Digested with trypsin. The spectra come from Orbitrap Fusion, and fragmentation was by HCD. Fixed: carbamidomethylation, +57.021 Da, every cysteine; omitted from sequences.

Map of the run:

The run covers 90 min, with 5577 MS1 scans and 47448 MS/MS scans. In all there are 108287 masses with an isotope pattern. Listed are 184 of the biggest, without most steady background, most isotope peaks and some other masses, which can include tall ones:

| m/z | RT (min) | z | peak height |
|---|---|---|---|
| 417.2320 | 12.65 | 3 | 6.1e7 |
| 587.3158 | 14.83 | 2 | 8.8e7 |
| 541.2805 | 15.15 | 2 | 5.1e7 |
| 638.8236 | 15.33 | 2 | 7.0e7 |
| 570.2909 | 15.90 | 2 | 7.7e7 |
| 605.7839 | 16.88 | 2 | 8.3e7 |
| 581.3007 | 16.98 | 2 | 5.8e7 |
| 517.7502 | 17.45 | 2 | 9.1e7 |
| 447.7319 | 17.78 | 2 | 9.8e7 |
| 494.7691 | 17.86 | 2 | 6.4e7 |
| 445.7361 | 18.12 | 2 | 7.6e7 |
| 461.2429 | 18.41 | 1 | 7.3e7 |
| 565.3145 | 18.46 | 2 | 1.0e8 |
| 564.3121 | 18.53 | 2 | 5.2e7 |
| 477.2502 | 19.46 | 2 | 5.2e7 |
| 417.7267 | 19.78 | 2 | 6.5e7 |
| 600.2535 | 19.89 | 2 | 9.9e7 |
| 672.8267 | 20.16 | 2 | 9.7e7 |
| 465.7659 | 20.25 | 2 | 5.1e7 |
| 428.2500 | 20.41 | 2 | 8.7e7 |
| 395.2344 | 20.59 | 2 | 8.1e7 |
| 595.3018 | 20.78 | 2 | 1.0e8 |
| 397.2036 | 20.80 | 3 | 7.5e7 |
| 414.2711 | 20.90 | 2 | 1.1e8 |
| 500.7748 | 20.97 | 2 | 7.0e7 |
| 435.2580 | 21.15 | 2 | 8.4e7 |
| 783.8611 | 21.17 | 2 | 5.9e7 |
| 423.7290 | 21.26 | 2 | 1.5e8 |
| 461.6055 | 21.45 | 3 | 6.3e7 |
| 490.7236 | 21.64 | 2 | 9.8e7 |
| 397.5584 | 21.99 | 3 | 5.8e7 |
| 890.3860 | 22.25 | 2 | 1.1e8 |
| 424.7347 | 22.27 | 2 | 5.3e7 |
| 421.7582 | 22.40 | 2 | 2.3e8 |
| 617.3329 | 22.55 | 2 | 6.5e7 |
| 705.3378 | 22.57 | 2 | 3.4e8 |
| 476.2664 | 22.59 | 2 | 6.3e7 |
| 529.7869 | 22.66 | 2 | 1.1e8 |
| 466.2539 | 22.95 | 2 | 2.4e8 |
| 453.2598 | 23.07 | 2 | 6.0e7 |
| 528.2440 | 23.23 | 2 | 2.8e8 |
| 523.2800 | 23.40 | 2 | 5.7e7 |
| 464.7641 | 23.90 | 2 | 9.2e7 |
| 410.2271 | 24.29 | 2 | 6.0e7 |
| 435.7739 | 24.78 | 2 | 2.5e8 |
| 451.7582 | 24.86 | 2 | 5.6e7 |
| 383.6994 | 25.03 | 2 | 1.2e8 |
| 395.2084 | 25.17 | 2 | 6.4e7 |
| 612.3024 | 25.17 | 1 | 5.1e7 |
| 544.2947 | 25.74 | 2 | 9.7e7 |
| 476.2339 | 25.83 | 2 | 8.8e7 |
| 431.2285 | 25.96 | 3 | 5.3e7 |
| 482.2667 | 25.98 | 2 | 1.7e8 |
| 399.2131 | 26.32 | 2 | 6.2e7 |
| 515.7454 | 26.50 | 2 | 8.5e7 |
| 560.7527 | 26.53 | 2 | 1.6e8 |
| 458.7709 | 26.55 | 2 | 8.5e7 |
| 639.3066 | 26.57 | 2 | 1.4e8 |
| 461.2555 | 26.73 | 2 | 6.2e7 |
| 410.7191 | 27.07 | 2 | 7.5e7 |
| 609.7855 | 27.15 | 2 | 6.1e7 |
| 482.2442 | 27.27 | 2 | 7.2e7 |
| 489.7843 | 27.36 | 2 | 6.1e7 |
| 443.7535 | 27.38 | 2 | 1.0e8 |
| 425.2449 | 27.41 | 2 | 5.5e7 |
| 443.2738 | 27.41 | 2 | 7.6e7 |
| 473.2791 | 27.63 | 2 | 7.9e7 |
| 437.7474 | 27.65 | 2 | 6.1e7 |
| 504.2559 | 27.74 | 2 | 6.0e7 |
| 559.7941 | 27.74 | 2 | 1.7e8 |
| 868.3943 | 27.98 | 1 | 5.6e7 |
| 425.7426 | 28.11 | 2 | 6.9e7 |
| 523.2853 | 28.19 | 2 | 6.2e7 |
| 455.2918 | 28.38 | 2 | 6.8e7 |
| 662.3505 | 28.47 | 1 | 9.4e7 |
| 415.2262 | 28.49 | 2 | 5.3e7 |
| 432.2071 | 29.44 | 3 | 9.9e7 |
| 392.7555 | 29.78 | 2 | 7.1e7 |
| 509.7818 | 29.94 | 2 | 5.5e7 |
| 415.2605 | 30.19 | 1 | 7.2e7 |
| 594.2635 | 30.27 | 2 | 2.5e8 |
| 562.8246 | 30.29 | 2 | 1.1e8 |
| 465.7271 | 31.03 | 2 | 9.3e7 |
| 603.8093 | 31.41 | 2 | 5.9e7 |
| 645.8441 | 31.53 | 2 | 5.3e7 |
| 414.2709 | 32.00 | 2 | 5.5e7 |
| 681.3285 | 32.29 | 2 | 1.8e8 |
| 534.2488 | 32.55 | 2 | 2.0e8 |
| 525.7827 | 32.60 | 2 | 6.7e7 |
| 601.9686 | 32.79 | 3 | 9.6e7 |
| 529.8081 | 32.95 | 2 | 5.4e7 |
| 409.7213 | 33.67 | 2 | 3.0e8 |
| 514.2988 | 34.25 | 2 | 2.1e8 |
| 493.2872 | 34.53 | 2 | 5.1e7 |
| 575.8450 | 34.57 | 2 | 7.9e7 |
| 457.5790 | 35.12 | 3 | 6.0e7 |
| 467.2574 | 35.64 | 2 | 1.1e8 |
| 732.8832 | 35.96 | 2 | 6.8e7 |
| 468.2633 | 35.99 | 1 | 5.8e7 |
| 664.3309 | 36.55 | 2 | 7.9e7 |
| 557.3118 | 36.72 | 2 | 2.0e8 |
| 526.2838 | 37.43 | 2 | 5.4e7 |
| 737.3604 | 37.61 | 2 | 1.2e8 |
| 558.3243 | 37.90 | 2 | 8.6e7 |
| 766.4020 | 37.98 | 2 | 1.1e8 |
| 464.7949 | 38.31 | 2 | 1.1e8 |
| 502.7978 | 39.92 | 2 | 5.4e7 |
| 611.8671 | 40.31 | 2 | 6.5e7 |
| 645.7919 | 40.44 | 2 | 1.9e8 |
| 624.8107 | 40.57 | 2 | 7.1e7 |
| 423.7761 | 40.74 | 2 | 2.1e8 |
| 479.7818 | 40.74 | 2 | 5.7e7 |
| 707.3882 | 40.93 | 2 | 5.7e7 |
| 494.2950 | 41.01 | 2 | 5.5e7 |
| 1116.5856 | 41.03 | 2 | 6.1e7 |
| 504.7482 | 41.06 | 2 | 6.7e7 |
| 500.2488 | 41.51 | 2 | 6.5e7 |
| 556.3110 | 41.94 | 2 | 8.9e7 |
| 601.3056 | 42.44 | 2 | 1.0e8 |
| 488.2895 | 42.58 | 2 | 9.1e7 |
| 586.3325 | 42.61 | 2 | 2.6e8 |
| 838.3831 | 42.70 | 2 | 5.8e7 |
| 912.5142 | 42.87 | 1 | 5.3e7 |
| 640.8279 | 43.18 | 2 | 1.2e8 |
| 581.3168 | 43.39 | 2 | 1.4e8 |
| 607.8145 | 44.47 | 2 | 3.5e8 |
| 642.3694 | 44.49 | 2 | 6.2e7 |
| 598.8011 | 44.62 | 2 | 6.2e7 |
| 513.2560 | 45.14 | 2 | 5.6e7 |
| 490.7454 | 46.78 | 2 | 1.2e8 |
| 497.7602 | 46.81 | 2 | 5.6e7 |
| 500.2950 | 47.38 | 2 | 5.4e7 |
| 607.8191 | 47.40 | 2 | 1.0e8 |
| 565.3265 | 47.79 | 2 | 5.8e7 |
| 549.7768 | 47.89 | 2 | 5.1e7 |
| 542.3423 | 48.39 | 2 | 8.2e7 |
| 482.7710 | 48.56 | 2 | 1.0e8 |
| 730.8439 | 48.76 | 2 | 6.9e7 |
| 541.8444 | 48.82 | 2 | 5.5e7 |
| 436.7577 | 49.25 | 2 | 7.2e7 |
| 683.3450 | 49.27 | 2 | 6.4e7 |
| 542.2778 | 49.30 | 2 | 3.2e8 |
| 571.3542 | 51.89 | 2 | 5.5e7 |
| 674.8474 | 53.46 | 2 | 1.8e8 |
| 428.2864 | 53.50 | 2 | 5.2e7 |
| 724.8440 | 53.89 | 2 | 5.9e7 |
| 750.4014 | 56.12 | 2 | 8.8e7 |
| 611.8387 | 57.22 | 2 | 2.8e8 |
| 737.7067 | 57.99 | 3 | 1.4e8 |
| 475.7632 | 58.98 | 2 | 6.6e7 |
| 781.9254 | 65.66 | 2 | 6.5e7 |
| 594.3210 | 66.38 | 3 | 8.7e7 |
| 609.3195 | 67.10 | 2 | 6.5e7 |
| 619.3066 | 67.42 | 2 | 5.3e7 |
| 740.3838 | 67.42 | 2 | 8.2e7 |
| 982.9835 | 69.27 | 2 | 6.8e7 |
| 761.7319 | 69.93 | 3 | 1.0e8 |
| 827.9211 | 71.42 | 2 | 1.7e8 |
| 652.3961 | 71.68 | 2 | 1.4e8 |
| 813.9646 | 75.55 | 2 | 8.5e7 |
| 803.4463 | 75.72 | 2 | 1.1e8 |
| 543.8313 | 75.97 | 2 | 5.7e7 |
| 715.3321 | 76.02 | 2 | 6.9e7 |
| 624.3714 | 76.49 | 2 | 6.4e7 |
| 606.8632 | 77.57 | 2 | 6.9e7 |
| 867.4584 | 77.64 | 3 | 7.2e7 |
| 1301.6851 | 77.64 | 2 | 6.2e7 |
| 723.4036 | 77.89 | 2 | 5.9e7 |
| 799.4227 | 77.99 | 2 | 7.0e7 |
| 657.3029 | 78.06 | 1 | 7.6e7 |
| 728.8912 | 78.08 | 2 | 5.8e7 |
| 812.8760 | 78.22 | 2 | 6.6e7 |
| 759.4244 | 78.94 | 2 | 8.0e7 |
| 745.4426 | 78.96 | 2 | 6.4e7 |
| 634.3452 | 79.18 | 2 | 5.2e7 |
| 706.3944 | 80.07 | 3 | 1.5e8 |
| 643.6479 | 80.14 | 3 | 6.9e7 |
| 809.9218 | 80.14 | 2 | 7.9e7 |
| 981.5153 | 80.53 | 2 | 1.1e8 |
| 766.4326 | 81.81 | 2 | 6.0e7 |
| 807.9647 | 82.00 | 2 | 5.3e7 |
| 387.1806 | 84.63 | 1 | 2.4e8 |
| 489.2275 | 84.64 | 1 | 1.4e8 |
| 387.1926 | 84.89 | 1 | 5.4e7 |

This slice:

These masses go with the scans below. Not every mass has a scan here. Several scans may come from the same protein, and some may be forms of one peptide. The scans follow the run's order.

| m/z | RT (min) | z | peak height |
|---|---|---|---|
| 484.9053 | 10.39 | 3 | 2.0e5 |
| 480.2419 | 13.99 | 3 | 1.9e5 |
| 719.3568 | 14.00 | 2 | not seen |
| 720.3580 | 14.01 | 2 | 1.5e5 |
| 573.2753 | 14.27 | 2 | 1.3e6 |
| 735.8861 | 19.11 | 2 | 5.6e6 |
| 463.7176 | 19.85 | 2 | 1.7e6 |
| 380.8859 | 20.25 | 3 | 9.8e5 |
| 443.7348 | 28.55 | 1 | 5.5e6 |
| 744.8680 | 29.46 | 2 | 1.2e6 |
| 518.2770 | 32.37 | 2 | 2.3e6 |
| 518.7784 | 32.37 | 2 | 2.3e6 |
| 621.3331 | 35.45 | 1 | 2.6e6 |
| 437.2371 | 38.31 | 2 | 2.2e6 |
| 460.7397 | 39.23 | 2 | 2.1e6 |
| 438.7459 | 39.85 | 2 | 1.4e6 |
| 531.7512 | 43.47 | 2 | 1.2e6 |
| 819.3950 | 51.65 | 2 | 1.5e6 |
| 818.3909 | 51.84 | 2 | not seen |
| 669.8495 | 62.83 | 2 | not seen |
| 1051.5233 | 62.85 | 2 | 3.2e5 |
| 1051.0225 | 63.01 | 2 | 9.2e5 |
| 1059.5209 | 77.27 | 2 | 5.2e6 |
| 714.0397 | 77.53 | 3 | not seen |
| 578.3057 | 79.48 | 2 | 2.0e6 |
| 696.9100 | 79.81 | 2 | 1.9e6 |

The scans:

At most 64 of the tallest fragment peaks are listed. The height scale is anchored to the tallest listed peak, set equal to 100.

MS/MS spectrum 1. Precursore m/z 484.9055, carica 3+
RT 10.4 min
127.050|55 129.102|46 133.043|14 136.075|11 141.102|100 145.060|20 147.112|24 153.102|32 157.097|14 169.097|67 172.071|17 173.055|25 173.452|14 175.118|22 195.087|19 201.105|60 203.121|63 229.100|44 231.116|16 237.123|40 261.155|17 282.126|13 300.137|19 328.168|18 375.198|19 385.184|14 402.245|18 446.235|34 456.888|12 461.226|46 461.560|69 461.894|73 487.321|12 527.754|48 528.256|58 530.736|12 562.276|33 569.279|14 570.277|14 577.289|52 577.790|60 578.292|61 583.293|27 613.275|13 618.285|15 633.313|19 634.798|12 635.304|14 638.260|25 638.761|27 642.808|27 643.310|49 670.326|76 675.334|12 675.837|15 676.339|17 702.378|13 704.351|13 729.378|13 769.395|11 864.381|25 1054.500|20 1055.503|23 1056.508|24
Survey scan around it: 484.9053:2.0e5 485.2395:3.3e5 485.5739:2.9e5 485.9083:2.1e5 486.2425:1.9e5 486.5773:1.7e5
Suggested sequence: APMVGNNVSHANNK
Estimated confidence: 99%
What each peak is:
- 147.112: y1
- 261.155: y2
- 375.198: y3
- 446.235: y4
- 583.293: y5
- 670.326: y6
- 769.395: y7
- 1054.500: y10
- 527.754: y10++
- 577.289: y11++
- 642.808: y12++
- 461.226: y13+++
- 169.097: b2
- 300.137: b3
- 129.102: y1-H2O
- 282.126: b3-H2O
- 141.102: a2
- 328.168: PMV internal
- 385.184: VGNN internal
- 613.275: PMVGNN internal
- 461.560: y13+++ iso1
- 461.894: y13+++ iso2
- 528.256: y10++ iso1
- 577.790: y11++ iso1
- 578.292: y11++ iso2
- 1055.503: y10 iso1
- 1056.508: y10 iso2

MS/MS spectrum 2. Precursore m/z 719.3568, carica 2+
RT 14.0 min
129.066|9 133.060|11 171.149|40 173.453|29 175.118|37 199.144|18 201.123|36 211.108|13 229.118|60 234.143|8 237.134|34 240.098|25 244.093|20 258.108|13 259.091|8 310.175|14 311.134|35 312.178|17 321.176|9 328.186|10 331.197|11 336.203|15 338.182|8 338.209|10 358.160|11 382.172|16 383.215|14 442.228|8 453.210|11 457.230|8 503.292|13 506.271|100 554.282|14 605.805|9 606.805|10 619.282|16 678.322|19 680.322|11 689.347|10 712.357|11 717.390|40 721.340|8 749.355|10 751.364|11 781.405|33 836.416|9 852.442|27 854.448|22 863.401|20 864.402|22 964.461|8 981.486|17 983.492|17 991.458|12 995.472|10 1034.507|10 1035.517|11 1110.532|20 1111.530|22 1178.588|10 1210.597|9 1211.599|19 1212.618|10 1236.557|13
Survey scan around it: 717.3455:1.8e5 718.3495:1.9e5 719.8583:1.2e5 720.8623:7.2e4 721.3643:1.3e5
Suggested sequence: EVVEEAGQNVAHR
Estimated confidence: 99%
What each peak is:
- 175.118: y1
- 312.178: y2
- 383.215: y3
- 781.405: y7
- 852.442: y8
- 981.486: y9
- 1110.532: y10
- 229.118: b2
- 328.186: b3
- 457.230: b4
- 964.461: y9-NH3
- 211.108: b2-H2O
- 310.175: b3-H2O
- 201.123: a2
- 240.098: EAG-H2O internal
- 258.108: EAG internal
- 358.160: VEE internal
- 1111.530: y10 iso1

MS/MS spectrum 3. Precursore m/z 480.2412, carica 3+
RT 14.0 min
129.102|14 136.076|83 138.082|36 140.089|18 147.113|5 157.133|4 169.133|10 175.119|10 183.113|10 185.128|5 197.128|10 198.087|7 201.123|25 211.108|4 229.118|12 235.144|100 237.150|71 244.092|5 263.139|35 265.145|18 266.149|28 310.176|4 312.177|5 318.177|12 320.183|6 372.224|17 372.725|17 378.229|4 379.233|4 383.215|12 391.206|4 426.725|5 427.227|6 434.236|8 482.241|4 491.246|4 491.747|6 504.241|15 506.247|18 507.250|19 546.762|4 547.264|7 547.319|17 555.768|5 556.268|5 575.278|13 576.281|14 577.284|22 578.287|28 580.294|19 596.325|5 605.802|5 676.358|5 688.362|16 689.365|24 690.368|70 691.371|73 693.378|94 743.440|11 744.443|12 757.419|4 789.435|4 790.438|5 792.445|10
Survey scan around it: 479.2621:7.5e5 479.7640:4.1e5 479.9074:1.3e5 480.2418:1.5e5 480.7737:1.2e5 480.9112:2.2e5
Suggested sequence: EVVEEAGQNVAHR picked at isotope +1
Estimated confidence: 90%
What each peak is:
- 175.119: y1
- 312.177: y2
- 383.215: y3
- 596.325: y5
- 391.206: y7++
- 426.725: y8++
- 491.246: y9++
- 555.768: y10++
- 229.118: b2
- 482.241: y9-H2O++
- 546.762: y10-H2O++
- 211.108: b2-H2O
- 310.176: b3-H2O
- 201.123: a2
- 427.227: y8++ iso1
- 491.747: y9++ iso1
- 547.264: y10-H2O++ iso1
- 556.268: y10++ iso1

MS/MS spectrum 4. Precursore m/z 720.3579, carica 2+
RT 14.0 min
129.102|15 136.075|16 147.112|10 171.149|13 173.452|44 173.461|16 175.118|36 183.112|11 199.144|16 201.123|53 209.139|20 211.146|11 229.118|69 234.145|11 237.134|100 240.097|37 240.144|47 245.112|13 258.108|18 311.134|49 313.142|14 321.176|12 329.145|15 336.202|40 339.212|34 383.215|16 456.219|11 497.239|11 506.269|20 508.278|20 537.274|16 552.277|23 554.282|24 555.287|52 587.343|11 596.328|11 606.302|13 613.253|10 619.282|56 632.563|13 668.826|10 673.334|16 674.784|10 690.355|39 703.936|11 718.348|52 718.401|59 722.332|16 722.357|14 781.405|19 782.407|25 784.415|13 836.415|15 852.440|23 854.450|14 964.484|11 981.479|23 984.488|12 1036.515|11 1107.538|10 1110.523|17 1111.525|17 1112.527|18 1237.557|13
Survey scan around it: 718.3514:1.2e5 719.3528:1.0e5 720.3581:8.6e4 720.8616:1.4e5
Suggested sequence: EVVEEAGQNVAHR picked at isotope +2
Estimated confidence: 99%
What each peak is:
- 175.118: y1
- 383.215: y3
- 596.328: y5
- 781.405: y7
- 852.440: y8
- 981.479: y9
- 1110.523: y10
- 229.118: b2
- 201.123: a2
- 782.407: y7 iso1
- 1111.525: y10 iso1
- 1112.527: y10 iso2

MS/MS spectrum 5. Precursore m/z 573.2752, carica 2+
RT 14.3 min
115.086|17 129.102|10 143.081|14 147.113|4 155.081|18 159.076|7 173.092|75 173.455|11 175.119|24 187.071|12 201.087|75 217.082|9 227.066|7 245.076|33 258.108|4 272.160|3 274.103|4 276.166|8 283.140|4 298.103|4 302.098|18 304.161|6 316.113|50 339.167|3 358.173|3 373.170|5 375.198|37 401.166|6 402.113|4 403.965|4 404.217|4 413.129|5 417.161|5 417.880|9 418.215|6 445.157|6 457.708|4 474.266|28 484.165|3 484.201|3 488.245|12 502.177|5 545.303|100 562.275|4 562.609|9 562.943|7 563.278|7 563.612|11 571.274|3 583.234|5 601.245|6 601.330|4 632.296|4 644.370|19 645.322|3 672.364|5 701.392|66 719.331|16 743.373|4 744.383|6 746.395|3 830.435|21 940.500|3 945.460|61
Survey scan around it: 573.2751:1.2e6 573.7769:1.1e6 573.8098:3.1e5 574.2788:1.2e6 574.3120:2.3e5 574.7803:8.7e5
Suggested sequence: AEDEGVAVAER
Estimated confidence: 99%
What each peak is:
- 175.119: y1
- 304.161: y2
- 375.198: y3
- 474.266: y4
- 545.303: y5
- 644.370: y6
- 701.392: y7
- 830.435: y8
- 945.460: y9
- 201.087: b2
- 316.113: b3
- 445.157: b4
- 502.177: b5
- 601.245: b6
- 358.173: y3-NH3
- 298.103: b3-H2O
- 484.165: b5-H2O
- 583.234: b6-H2O
- 173.092: a2
- 417.161: a4
- 159.076: EG-CO internal
- 187.071: EG internal
- 217.082: ED-CO internal
- 227.066: ED-H2O internal
- 245.076: ED internal
- 302.098: DEG internal
- 401.166: DEGV internal

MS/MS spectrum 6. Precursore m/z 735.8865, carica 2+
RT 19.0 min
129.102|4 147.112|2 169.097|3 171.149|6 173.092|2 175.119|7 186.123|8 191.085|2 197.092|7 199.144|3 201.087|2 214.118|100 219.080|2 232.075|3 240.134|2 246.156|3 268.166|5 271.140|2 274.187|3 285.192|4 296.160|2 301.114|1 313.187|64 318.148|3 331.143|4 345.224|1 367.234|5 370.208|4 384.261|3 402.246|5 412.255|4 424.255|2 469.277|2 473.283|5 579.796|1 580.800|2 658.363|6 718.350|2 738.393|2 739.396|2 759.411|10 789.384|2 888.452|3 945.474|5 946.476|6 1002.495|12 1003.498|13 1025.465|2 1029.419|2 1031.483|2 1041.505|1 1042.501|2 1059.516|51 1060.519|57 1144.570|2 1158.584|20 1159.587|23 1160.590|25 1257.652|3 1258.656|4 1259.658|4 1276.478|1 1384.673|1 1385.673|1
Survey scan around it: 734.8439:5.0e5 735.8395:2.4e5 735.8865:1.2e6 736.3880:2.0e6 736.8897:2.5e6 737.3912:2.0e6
Suggested sequence: VNVVGGGETGQAGAVR
Estimated confidence: 99%
What each peak is:
- 175.119: y1
- 274.187: y2
- 345.224: y3
- 402.246: y4
- 473.283: y5
- 658.363: y7
- 759.411: y8
- 888.452: y9
- 945.474: y10
- 1002.495: y11
- 1059.516: y12
- 1158.584: y13
- 579.796: y13++
- 1257.652: y14
- 214.118: b2
- 313.187: b3
- 412.255: b4
- 469.277: b5
- 1041.505: y12-H2O
- 197.092: b2-NH3
- 296.160: b3-NH3
- 186.123: a2
- 285.192: a3
- 384.261: a4
- 171.149: VV-CO internal
- 199.144: VV internal
- 271.140: VGGG internal
- 301.114: GGGE internal
- 370.208: NVVG internal
- 946.476: y10 iso1
- 1003.498: y11 iso1
- 1060.519: y12 iso1
- 1159.587: y13 iso1
- 1160.590: y13 iso2
- 1258.656: y14 iso1
- 1259.658: y14 iso2

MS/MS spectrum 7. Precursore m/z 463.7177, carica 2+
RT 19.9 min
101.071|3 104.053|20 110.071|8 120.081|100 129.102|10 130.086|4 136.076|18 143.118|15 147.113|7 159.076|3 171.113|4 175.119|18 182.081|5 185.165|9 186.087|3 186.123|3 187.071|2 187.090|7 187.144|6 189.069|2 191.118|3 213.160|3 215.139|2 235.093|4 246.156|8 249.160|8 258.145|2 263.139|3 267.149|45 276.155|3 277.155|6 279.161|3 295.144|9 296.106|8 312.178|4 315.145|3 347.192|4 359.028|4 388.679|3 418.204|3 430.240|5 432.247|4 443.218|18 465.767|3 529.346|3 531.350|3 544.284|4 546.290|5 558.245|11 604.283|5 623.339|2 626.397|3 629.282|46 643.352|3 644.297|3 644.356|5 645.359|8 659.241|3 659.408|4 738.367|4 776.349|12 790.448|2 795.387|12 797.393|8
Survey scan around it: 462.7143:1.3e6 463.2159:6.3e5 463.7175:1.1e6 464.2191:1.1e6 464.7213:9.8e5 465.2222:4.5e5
Suggested sequence: MGDYLAEK
Estimated confidence: 90%
What each peak is:
- 147.113: y1
- 276.155: y2
- 347.192: y3
- 623.339: y5
- 738.367: y6
- 795.387: y7
- 189.069: b2
- 129.102: y1-H2O
- 130.086: y1-NH3
- 258.145: y2-H2O
- 104.053: imm(M)
- 136.076: imm(Y)

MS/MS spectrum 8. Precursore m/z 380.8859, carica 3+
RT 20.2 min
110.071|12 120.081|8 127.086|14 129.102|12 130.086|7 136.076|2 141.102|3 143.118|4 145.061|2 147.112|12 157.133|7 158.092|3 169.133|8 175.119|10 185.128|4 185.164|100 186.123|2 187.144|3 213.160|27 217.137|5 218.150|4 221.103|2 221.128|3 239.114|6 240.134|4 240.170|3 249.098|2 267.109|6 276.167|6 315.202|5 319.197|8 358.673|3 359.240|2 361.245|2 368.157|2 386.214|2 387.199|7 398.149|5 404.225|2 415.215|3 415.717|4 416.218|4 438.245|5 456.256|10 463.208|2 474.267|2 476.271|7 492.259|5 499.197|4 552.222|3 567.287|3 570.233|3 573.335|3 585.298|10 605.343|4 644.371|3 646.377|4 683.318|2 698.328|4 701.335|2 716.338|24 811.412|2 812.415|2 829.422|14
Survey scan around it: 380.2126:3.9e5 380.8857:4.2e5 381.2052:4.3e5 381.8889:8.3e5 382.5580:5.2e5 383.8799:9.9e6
Suggested sequence: VIVLMEHTAK
Estimated confidence: 99%
What each peak is:
- 147.112: y1
- 218.150: y2
- 319.197: y3
- 456.256: y4
- 585.298: y5
- 716.338: y6
- 358.673: y6++
- 829.422: y7
- 415.215: y7++
- 213.160: b2
- 129.102: y1-H2O
- 130.086: y1-NH3
- 438.245: y4-H2O
- 567.287: y5-H2O
- 698.328: y6-H2O
- 811.412: y7-H2O
- 185.164: a2
- 221.103: HT-H2O internal
- 239.114: HT internal
- 249.098: EH-H2O internal
- 267.109: EH internal
- 368.157: EHT internal
- 398.149: MEH internal
- 499.197: MEHT internal
- 110.071: imm(H)
- 415.717: y7++ iso1

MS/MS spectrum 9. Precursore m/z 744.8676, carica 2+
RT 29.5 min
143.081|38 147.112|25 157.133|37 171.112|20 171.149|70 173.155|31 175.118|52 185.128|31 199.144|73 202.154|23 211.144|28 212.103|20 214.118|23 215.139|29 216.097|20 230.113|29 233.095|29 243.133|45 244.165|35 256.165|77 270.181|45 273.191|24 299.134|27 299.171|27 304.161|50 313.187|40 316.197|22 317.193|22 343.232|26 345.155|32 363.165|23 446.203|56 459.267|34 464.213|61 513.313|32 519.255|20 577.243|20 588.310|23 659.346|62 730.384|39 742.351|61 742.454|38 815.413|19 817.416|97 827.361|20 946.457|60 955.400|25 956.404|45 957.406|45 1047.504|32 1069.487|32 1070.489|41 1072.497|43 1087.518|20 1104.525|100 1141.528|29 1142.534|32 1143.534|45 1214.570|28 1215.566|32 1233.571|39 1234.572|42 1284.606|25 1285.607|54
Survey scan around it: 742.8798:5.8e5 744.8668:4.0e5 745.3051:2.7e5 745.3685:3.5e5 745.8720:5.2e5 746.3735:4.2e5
Suggested sequence: AALEGTESAAEAAAAR
Estimated confidence: 99%
What each peak is:
- 175.118: y1
- 317.193: y3
- 459.267: y5
- 588.310: y6
- 659.346: y7
- 730.384: y8
- 817.416: y9
- 946.457: y10
- 1047.504: y11
- 1104.525: y12
- 1233.571: y13
- 143.081: b2
- 256.165: b3
- 1215.566: y13-H2O
- 212.103: SAA-H2O internal
- 214.118: AAA internal
- 230.113: SAA internal
- 1234.572: y13 iso1

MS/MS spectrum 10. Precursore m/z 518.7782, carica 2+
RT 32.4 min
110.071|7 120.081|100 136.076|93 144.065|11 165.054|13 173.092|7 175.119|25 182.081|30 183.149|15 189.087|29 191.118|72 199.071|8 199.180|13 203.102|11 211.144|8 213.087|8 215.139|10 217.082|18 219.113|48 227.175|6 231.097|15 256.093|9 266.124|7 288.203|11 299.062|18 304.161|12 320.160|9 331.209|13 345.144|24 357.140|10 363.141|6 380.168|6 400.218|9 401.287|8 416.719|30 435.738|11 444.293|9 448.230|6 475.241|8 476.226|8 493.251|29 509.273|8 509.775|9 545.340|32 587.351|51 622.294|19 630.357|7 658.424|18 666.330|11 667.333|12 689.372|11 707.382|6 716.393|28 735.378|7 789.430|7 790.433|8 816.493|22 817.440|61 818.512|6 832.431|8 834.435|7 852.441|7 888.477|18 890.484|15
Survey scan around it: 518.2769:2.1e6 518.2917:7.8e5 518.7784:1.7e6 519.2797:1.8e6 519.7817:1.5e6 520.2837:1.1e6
Suggested sequence: FATEGEILR picked at isotope +1
Estimated confidence: 99%
What each peak is:
- 175.119: y1
- 288.203: y2
- 401.287: y3
- 587.351: y5
- 716.393: y6
- 817.440: y7
- 888.477: y8
- 219.113: b2
- 320.160: b3
- 400.218: y7-H2O++
- 435.738: y8-H2O++
- 191.118: a2
- 509.273: parent-H2O++
- 120.081: imm(F)
- 509.775: parent-H2O++ iso1

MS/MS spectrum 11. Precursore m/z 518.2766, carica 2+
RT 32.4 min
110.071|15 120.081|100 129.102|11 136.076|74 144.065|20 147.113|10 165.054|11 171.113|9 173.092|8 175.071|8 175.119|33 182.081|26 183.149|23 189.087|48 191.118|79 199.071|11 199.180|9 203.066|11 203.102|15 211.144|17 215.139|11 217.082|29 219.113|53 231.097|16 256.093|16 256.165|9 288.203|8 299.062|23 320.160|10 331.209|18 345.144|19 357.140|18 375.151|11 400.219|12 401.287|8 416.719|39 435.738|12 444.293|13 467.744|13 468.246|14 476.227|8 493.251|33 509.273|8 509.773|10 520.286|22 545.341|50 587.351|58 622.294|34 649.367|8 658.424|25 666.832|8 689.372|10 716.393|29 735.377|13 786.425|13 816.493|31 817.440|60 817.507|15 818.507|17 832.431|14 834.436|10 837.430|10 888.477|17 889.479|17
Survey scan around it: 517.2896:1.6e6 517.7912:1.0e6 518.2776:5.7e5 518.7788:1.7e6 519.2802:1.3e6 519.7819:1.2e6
Suggested sequence: FATEGEILR
Estimated confidence: 99%
What each peak is:
- 175.119: y1
- 288.203: y2
- 401.287: y3
- 587.351: y5
- 716.393: y6
- 817.440: y7
- 888.477: y8
- 219.113: b2
- 320.160: b3
- 400.219: y7-H2O++
- 435.738: y8-H2O++
- 191.118: a2
- 509.273: parent-H2O++
- 120.081: imm(F)
- 509.773: parent-H2O++ iso1
- 889.479: y8 iso1
Likely co-fragmented peptide: DTGTITLGVR, charge 2, m/z 516.79; its peaks: b2 217.082, y3 331.209, b4 375.151, y4 444.293, y5 545.341, y6 658.424, y8 816.493

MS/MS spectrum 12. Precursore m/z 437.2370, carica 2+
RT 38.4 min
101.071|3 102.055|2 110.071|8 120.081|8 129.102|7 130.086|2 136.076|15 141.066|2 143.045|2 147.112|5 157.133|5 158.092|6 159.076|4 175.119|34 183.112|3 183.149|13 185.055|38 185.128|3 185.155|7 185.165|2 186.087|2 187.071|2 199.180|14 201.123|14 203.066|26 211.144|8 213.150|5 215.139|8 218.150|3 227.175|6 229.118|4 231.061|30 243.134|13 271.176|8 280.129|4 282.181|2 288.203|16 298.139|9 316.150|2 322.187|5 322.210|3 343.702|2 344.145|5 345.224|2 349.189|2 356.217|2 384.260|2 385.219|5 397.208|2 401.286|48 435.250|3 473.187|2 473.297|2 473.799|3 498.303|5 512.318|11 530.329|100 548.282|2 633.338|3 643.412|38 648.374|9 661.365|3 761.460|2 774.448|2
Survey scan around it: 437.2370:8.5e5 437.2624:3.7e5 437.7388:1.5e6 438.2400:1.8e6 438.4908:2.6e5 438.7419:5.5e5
Suggested sequence: DDIELLR
Estimated confidence: 99%
What each peak is:
- 175.119: y1
- 288.203: y2
- 401.286: y3
- 530.329: y4
- 643.412: y5
- 322.210: y5++
- 231.061: b2
- 344.145: b3
- 473.187: b4
- 158.092: y1-NH3
- 271.176: y2-NH3
- 384.260: y3-NH3
- 512.318: y4-H2O
- 203.066: a2
- 316.150: a3
- 199.180: LL-CO internal
- 201.123: DI-CO internal
- 215.139: IE-CO internal
- 227.175: LL internal
- 229.118: DI internal
- 243.134: IE internal
- 356.217: IEL internal
- 102.055: imm(E)

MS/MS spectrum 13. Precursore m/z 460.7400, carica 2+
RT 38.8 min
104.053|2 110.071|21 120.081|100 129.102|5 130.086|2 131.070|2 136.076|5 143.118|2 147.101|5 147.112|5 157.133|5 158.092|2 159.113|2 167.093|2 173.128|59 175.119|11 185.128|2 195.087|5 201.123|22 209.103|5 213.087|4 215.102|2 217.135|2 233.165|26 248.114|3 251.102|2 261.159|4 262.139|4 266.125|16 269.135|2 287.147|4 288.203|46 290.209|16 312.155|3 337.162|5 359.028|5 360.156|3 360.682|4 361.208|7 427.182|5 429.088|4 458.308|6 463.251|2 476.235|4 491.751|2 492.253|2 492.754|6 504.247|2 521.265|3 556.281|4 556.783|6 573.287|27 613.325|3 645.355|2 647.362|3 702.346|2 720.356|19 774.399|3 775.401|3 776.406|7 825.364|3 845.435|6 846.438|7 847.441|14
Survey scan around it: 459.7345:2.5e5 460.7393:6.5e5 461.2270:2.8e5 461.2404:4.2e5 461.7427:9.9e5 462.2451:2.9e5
Suggested sequence: SLFPDVDK
Estimated confidence: 99%
What each peak is:
- 147.112: y1
- 262.139: y2
- 361.208: y3
- 476.235: y4
- 573.287: y5
- 287.147: y5++
- 720.356: y6
- 360.682: y6++
- 201.123: b2
- 129.102: y1-H2O
- 130.086: y1-NH3
- 702.346: y6-H2O
- 173.128: a2
- 213.087: PD internal
- 215.102: DV internal
- 233.165: LF-CO internal
- 261.159: LF internal
- 312.155: PDV internal
- 360.156: FPD internal
- 427.182: PDVD internal
- 120.081: imm(F)

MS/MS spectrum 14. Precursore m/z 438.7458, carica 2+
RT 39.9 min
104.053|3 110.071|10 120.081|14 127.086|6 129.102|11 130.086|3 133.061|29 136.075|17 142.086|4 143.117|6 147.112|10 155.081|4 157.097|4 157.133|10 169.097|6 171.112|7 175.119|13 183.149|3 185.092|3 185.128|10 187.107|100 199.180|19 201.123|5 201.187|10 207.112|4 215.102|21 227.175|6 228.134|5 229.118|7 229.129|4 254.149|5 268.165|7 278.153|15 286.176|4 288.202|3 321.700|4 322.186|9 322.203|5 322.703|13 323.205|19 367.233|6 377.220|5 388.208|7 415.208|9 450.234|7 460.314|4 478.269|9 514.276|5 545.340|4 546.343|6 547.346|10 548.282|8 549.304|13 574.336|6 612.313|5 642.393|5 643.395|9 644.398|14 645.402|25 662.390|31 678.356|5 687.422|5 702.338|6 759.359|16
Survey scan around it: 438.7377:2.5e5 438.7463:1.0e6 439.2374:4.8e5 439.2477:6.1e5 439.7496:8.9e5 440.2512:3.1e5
Suggested sequence: DVLATVMK
Estimated confidence: 99%
What each peak is:
- 147.112: y1
- 278.153: y2
- 377.220: y3
- 478.269: y4
- 549.304: y5
- 662.390: y6
- 215.102: b2
- 129.102: y1-H2O
- 130.086: y1-NH3
- 187.107: a2
- 268.165: LAT-H2O internal
- 286.176: LAT internal
- 104.053: imm(M)

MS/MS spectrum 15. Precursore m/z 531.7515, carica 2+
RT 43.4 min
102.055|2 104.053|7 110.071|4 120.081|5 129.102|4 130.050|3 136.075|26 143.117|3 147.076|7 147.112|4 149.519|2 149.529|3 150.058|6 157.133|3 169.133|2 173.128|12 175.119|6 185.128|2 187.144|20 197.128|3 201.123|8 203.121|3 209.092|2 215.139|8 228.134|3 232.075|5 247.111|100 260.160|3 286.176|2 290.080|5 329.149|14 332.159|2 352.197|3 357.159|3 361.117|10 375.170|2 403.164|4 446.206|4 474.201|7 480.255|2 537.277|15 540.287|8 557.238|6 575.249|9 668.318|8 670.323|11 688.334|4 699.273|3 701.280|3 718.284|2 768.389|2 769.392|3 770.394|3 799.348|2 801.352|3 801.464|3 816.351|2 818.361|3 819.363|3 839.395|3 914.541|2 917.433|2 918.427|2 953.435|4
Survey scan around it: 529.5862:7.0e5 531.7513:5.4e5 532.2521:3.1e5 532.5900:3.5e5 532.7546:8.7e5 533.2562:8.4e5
Suggested sequence: TIACEIQPM
Estimated confidence: 99%
What each peak is:
- 150.058: y1
- 247.111: y2
- 375.170: y3
- 215.139: b2
- 286.176: b3
- 446.206: b4
- 575.249: b5
- 688.334: b6
- 357.159: y3-H2O
- 197.128: b2-H2O
- 557.238: b5-H2O
- 670.323: b6-H2O
- 187.144: a2
- 157.133: IA-CO internal
- 185.128: IA internal
- 232.075: AC internal
- 290.080: CE internal
- 361.117: ACE internal
- 403.164: CEI internal
- 474.201: IACE internal
- 102.055: imm(E)
- 104.053: imm(M)

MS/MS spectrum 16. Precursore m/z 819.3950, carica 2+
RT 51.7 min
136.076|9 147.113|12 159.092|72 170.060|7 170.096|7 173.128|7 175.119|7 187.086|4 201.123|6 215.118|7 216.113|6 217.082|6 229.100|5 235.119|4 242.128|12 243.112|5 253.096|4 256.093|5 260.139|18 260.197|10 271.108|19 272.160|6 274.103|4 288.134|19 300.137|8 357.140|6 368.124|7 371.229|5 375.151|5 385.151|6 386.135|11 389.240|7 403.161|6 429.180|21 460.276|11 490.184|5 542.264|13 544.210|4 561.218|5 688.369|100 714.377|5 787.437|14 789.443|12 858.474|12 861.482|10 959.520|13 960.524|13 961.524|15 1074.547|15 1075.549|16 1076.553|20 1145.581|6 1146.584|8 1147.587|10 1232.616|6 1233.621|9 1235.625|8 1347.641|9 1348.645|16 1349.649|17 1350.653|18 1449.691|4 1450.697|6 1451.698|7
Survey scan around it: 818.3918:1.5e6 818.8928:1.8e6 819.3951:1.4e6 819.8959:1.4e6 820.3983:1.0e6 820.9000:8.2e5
Suggested sequence: WTDSADTAVPMAELK picked at isotope +3
Estimated confidence: 99%
What each peak is:
- 147.113: y1
- 260.197: y2
- 389.240: y3
- 460.276: y4
- 688.369: y6
- 787.437: y7
- 858.474: y8
- 959.520: y9
- 1074.547: y10
- 1145.581: y11
- 1232.616: y12
- 1347.641: y13
- 288.134: b2
- 403.161: b3
- 371.229: y3-H2O
- 385.151: b3-H2O
- 260.139: a2
- 217.082: TD internal
- 229.100: PM internal
- 256.093: DSA-H2O internal
- 272.160: TAV internal
- 274.103: DSA internal
- 300.137: PMA internal
- 375.151: TDSA internal
- 429.180: PMAE internal
- 542.264: PMAEL internal
- 159.092: imm(W)
- 960.524: y9 iso1
- 961.524: y9 iso2
- 1075.549: y10 iso1
- 1076.553: y10 iso2
- 1146.584: y11 iso1
- 1147.587: y11 iso2
- 1233.621: y12 iso1
- 1348.645: y13 iso1
- 1349.649: y13 iso2
- 1350.653: y13 iso3

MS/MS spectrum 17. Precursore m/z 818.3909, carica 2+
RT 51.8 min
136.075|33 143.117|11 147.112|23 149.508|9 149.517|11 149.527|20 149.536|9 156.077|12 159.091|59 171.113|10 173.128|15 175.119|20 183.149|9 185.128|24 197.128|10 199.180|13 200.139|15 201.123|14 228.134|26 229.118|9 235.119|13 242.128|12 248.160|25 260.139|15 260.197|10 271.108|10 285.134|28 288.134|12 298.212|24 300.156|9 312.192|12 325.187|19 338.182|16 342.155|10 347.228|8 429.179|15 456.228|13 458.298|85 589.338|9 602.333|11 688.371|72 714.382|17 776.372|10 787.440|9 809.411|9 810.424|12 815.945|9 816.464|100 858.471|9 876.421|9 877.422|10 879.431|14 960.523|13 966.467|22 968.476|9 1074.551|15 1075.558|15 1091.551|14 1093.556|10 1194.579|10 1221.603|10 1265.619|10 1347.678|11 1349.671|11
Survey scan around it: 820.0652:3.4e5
Suggested sequence: WTDSADTAVPMAELK picked at isotope +1
Estimated confidence: 99%
What each peak is:
- 147.112: y1
- 260.197: y2
- 688.371: y6
- 787.440: y7
- 858.471: y8
- 1074.551: y10
- 288.134: b2
- 260.139: a2
- 159.091: imm(W)
- 1075.558: y10 iso1

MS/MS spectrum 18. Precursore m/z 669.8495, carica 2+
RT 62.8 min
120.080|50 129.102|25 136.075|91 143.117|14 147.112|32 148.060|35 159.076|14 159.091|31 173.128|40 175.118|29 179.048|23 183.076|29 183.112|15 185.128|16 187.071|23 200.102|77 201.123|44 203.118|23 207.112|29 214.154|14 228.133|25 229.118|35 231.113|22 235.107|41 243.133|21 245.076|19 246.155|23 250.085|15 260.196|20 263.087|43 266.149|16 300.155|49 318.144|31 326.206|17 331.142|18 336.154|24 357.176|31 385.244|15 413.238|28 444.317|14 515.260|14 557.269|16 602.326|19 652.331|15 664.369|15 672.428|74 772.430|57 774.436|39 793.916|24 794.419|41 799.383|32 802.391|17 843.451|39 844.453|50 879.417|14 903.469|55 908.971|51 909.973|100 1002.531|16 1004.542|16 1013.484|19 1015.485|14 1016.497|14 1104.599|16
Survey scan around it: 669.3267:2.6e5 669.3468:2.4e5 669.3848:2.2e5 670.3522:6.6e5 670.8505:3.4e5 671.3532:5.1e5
Suggested sequence: YATVMGLLQEGR picked at isotope +1
Estimated confidence: 99%
What each peak is:
- 175.118: y1
- 602.326: y5
- 772.430: y7
- 903.469: y8
- 1002.531: y9
- 235.107: b2
- 336.154: b3
- 318.144: b3-H2O
- 207.112: a2
- 136.075: imm(Y)

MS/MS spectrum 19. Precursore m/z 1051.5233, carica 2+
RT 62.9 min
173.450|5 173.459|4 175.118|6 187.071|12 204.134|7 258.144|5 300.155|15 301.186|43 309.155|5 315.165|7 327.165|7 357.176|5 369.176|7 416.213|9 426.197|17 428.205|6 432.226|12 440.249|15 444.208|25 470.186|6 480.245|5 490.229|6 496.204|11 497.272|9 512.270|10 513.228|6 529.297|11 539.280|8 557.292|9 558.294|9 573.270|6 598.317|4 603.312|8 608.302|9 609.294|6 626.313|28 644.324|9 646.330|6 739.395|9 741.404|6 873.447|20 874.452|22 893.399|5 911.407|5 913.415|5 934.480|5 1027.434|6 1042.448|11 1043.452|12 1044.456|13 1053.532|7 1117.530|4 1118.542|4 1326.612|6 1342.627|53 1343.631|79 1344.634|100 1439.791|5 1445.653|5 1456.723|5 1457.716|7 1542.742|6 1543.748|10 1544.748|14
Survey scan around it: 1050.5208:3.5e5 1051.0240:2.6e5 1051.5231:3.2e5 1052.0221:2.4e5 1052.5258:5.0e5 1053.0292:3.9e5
Suggested sequence: SGLGELSIPENEPGSSIMPGK picked at isotope +3
Estimated confidence: 99%
What each peak is:
- 204.134: y2
- 301.186: y3
- 432.226: y4
- 873.447: y9
- 1342.627: y13
- 1542.742: y15
- 258.144: b3
- 315.165: b4
- 444.208: b5
- 557.292: b6
- 644.324: b7
- 426.197: b5-H2O
- 539.280: b6-H2O
- 626.313: b7-H2O
- 739.395: b8-H2O
- 416.213: a5
- 529.297: a6
- 300.155: LGE internal
- 357.176: GLGE internal
- 470.186: PENE internal
- 573.270: PGSSIM internal
- 558.294: b6 iso1
- 874.452: y9 iso1
- 1343.631: y13 iso1
- 1344.634: y13 iso2
- 1543.748: y15 iso1
- 1544.748: y15 iso2

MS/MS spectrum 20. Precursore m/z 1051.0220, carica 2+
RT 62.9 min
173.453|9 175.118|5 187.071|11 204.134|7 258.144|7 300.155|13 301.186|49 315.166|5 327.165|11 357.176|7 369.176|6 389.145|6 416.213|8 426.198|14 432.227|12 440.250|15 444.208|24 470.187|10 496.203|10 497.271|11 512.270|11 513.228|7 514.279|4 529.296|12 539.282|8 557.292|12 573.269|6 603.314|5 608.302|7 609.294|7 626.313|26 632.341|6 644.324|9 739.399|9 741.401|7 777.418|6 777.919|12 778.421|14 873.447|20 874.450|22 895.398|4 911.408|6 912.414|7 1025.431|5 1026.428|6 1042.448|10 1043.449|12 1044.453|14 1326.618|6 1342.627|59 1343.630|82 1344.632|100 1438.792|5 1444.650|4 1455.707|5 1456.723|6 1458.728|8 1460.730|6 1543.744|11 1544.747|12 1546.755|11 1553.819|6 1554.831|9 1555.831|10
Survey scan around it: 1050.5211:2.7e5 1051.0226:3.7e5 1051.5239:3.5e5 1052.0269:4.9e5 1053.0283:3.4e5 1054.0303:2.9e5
Suggested sequence: SGLGELSIPENEPGSSIMPGK picked at isotope +2
Estimated confidence: 99%
What each peak is:
- 204.134: y2
- 301.186: y3
- 432.227: y4
- 632.341: y6
- 873.447: y9
- 1342.627: y13
- 1455.707: y14
- 258.144: b3
- 315.166: b4
- 444.208: b5
- 557.292: b6
- 644.324: b7
- 426.198: b5-H2O
- 539.282: b6-H2O
- 626.313: b7-H2O
- 739.399: b8-H2O
- 416.213: a5
- 529.296: a6
- 300.155: LGE internal
- 357.176: GLGE internal
- 470.187: PENE internal
- 573.269: PGSSIM internal
- 874.450: y9 iso1
- 1343.630: y13 iso1
- 1344.632: y13 iso2
- 1456.723: y14 iso1

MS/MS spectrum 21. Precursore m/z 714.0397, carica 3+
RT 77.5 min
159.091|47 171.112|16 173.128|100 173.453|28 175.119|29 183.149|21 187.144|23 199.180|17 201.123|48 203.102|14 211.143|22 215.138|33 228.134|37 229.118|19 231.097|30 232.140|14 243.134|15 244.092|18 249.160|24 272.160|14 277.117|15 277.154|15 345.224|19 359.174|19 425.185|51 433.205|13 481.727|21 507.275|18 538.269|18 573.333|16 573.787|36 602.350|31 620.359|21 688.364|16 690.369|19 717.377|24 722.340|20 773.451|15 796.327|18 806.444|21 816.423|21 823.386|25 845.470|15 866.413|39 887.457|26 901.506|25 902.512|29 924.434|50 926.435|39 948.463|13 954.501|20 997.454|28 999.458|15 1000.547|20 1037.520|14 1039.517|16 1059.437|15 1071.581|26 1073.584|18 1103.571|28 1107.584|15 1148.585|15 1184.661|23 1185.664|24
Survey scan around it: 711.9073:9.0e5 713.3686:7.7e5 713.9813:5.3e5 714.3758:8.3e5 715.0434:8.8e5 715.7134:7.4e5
Suggested sequence: INMIYEGTNTVQSLDLLGR picked at isotope +3
Estimated confidence: 90%
What each peak is:
- 175.119: y1
- 232.140: y2
- 345.224: y3
- 573.333: y5
- 773.451: y7
- 901.506: y8
- 228.134: b2
- 359.174: b3
- 902.512: y8 iso1

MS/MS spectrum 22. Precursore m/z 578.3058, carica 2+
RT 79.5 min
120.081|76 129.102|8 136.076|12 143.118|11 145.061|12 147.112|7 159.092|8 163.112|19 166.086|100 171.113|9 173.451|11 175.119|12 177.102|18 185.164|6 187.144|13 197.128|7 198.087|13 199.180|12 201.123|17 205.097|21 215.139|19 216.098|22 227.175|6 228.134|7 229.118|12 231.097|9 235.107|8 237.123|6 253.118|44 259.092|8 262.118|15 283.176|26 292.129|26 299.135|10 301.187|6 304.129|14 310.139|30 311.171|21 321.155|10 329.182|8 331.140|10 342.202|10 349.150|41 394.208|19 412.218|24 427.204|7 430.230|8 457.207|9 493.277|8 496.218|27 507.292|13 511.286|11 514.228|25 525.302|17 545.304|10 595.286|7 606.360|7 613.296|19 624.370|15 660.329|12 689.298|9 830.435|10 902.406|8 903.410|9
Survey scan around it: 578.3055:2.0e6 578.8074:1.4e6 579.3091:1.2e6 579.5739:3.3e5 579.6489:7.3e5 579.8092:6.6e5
Suggested sequence: GGTITLVGFGSF
Estimated confidence: 99%
What each peak is:
- 166.086: y1
- 253.118: y2
- 310.139: y3
- 457.207: y4
- 514.228: y5
- 613.296: y6
- 216.098: b3
- 329.182: b4
- 430.230: b5
- 235.107: y2-H2O
- 292.129: y3-H2O
- 496.218: y5-H2O
- 595.286: y6-H2O
- 198.087: b3-H2O
- 311.171: b4-H2O
- 412.218: b5-H2O
- 525.302: b6-H2O
- 624.370: b7-H2O
- 301.187: a4
- 145.061: GS internal
- 177.102: GF-CO internal
- 187.144: TI-CO internal
- 197.128: TI-H2O internal
- 205.097: GF internal
- 215.139: TI internal
- 262.118: GFG internal
- 349.150: GFGS internal
- 120.081: imm(F)

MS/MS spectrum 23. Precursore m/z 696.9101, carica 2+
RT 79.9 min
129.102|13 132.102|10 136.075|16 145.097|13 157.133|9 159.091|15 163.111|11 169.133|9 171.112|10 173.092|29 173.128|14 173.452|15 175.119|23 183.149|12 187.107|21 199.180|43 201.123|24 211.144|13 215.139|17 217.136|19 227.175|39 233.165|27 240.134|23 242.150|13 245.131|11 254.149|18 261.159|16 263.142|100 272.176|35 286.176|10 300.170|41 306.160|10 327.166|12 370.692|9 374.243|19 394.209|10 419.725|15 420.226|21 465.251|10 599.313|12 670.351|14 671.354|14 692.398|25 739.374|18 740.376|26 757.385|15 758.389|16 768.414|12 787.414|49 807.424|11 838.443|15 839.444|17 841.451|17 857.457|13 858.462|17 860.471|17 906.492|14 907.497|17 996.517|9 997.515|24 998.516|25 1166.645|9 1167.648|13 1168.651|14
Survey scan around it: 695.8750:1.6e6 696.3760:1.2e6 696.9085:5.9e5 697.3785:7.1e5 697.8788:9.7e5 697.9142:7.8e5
Suggested sequence: ILFIVDPLSTFK
Estimated confidence: 90%
What each peak is:
- 692.398: y6
- 807.424: y7
- 906.492: y8
- 1166.645: y10
- 227.175: b2
- 374.243: b3
- 129.102: y1-H2O
- 199.180: a2
- 1167.648: y10 iso1
- 1168.651: y10 iso2

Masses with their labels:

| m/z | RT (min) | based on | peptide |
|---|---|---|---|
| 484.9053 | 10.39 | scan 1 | APMVGNNVSHANNK |
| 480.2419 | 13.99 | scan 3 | EVVEEAGQNVAHR picked at isotope +1 |
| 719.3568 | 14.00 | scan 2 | EVVEEAGQNVAHR |
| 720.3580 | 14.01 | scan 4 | EVVEEAGQNVAHR picked at isotope +2 |
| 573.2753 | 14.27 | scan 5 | AEDEGVAVAER |
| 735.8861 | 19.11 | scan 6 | VNVVGGGETGQAGAVR |
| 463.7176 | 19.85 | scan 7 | MGDYLAEK |
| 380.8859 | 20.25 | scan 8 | VIVLMEHTAK |
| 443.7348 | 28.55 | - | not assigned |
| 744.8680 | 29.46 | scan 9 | AALEGTESAAEAAAAR |
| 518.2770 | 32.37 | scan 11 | FATEGEILR |
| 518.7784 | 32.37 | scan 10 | FATEGEILR picked at isotope +1 |
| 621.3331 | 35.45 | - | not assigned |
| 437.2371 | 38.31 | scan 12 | DDIELLR |
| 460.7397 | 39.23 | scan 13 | SLFPDVDK |
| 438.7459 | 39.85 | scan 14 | DVLATVMK |
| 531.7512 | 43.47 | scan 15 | TIACEIQPM |
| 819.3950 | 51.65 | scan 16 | WTDSADTAVPMAELK picked at isotope +3 |
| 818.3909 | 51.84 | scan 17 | WTDSADTAVPMAELK picked at isotope +1 |
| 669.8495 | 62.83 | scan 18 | YATVMGLLQEGR picked at isotope +1 |
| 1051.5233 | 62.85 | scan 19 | SGLGELSIPENEPGSSIMPGK picked at isotope +3 |
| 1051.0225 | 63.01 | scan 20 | SGLGELSIPENEPGSSIMPGK picked at isotope +2 |
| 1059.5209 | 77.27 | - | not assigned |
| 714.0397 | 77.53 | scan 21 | INMIYEGTNTVQSLDLLGR picked at isotope +3 |
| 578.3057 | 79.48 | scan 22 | GGTITLVGFGSF |
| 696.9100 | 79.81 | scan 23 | ILFIVDPLSTFK |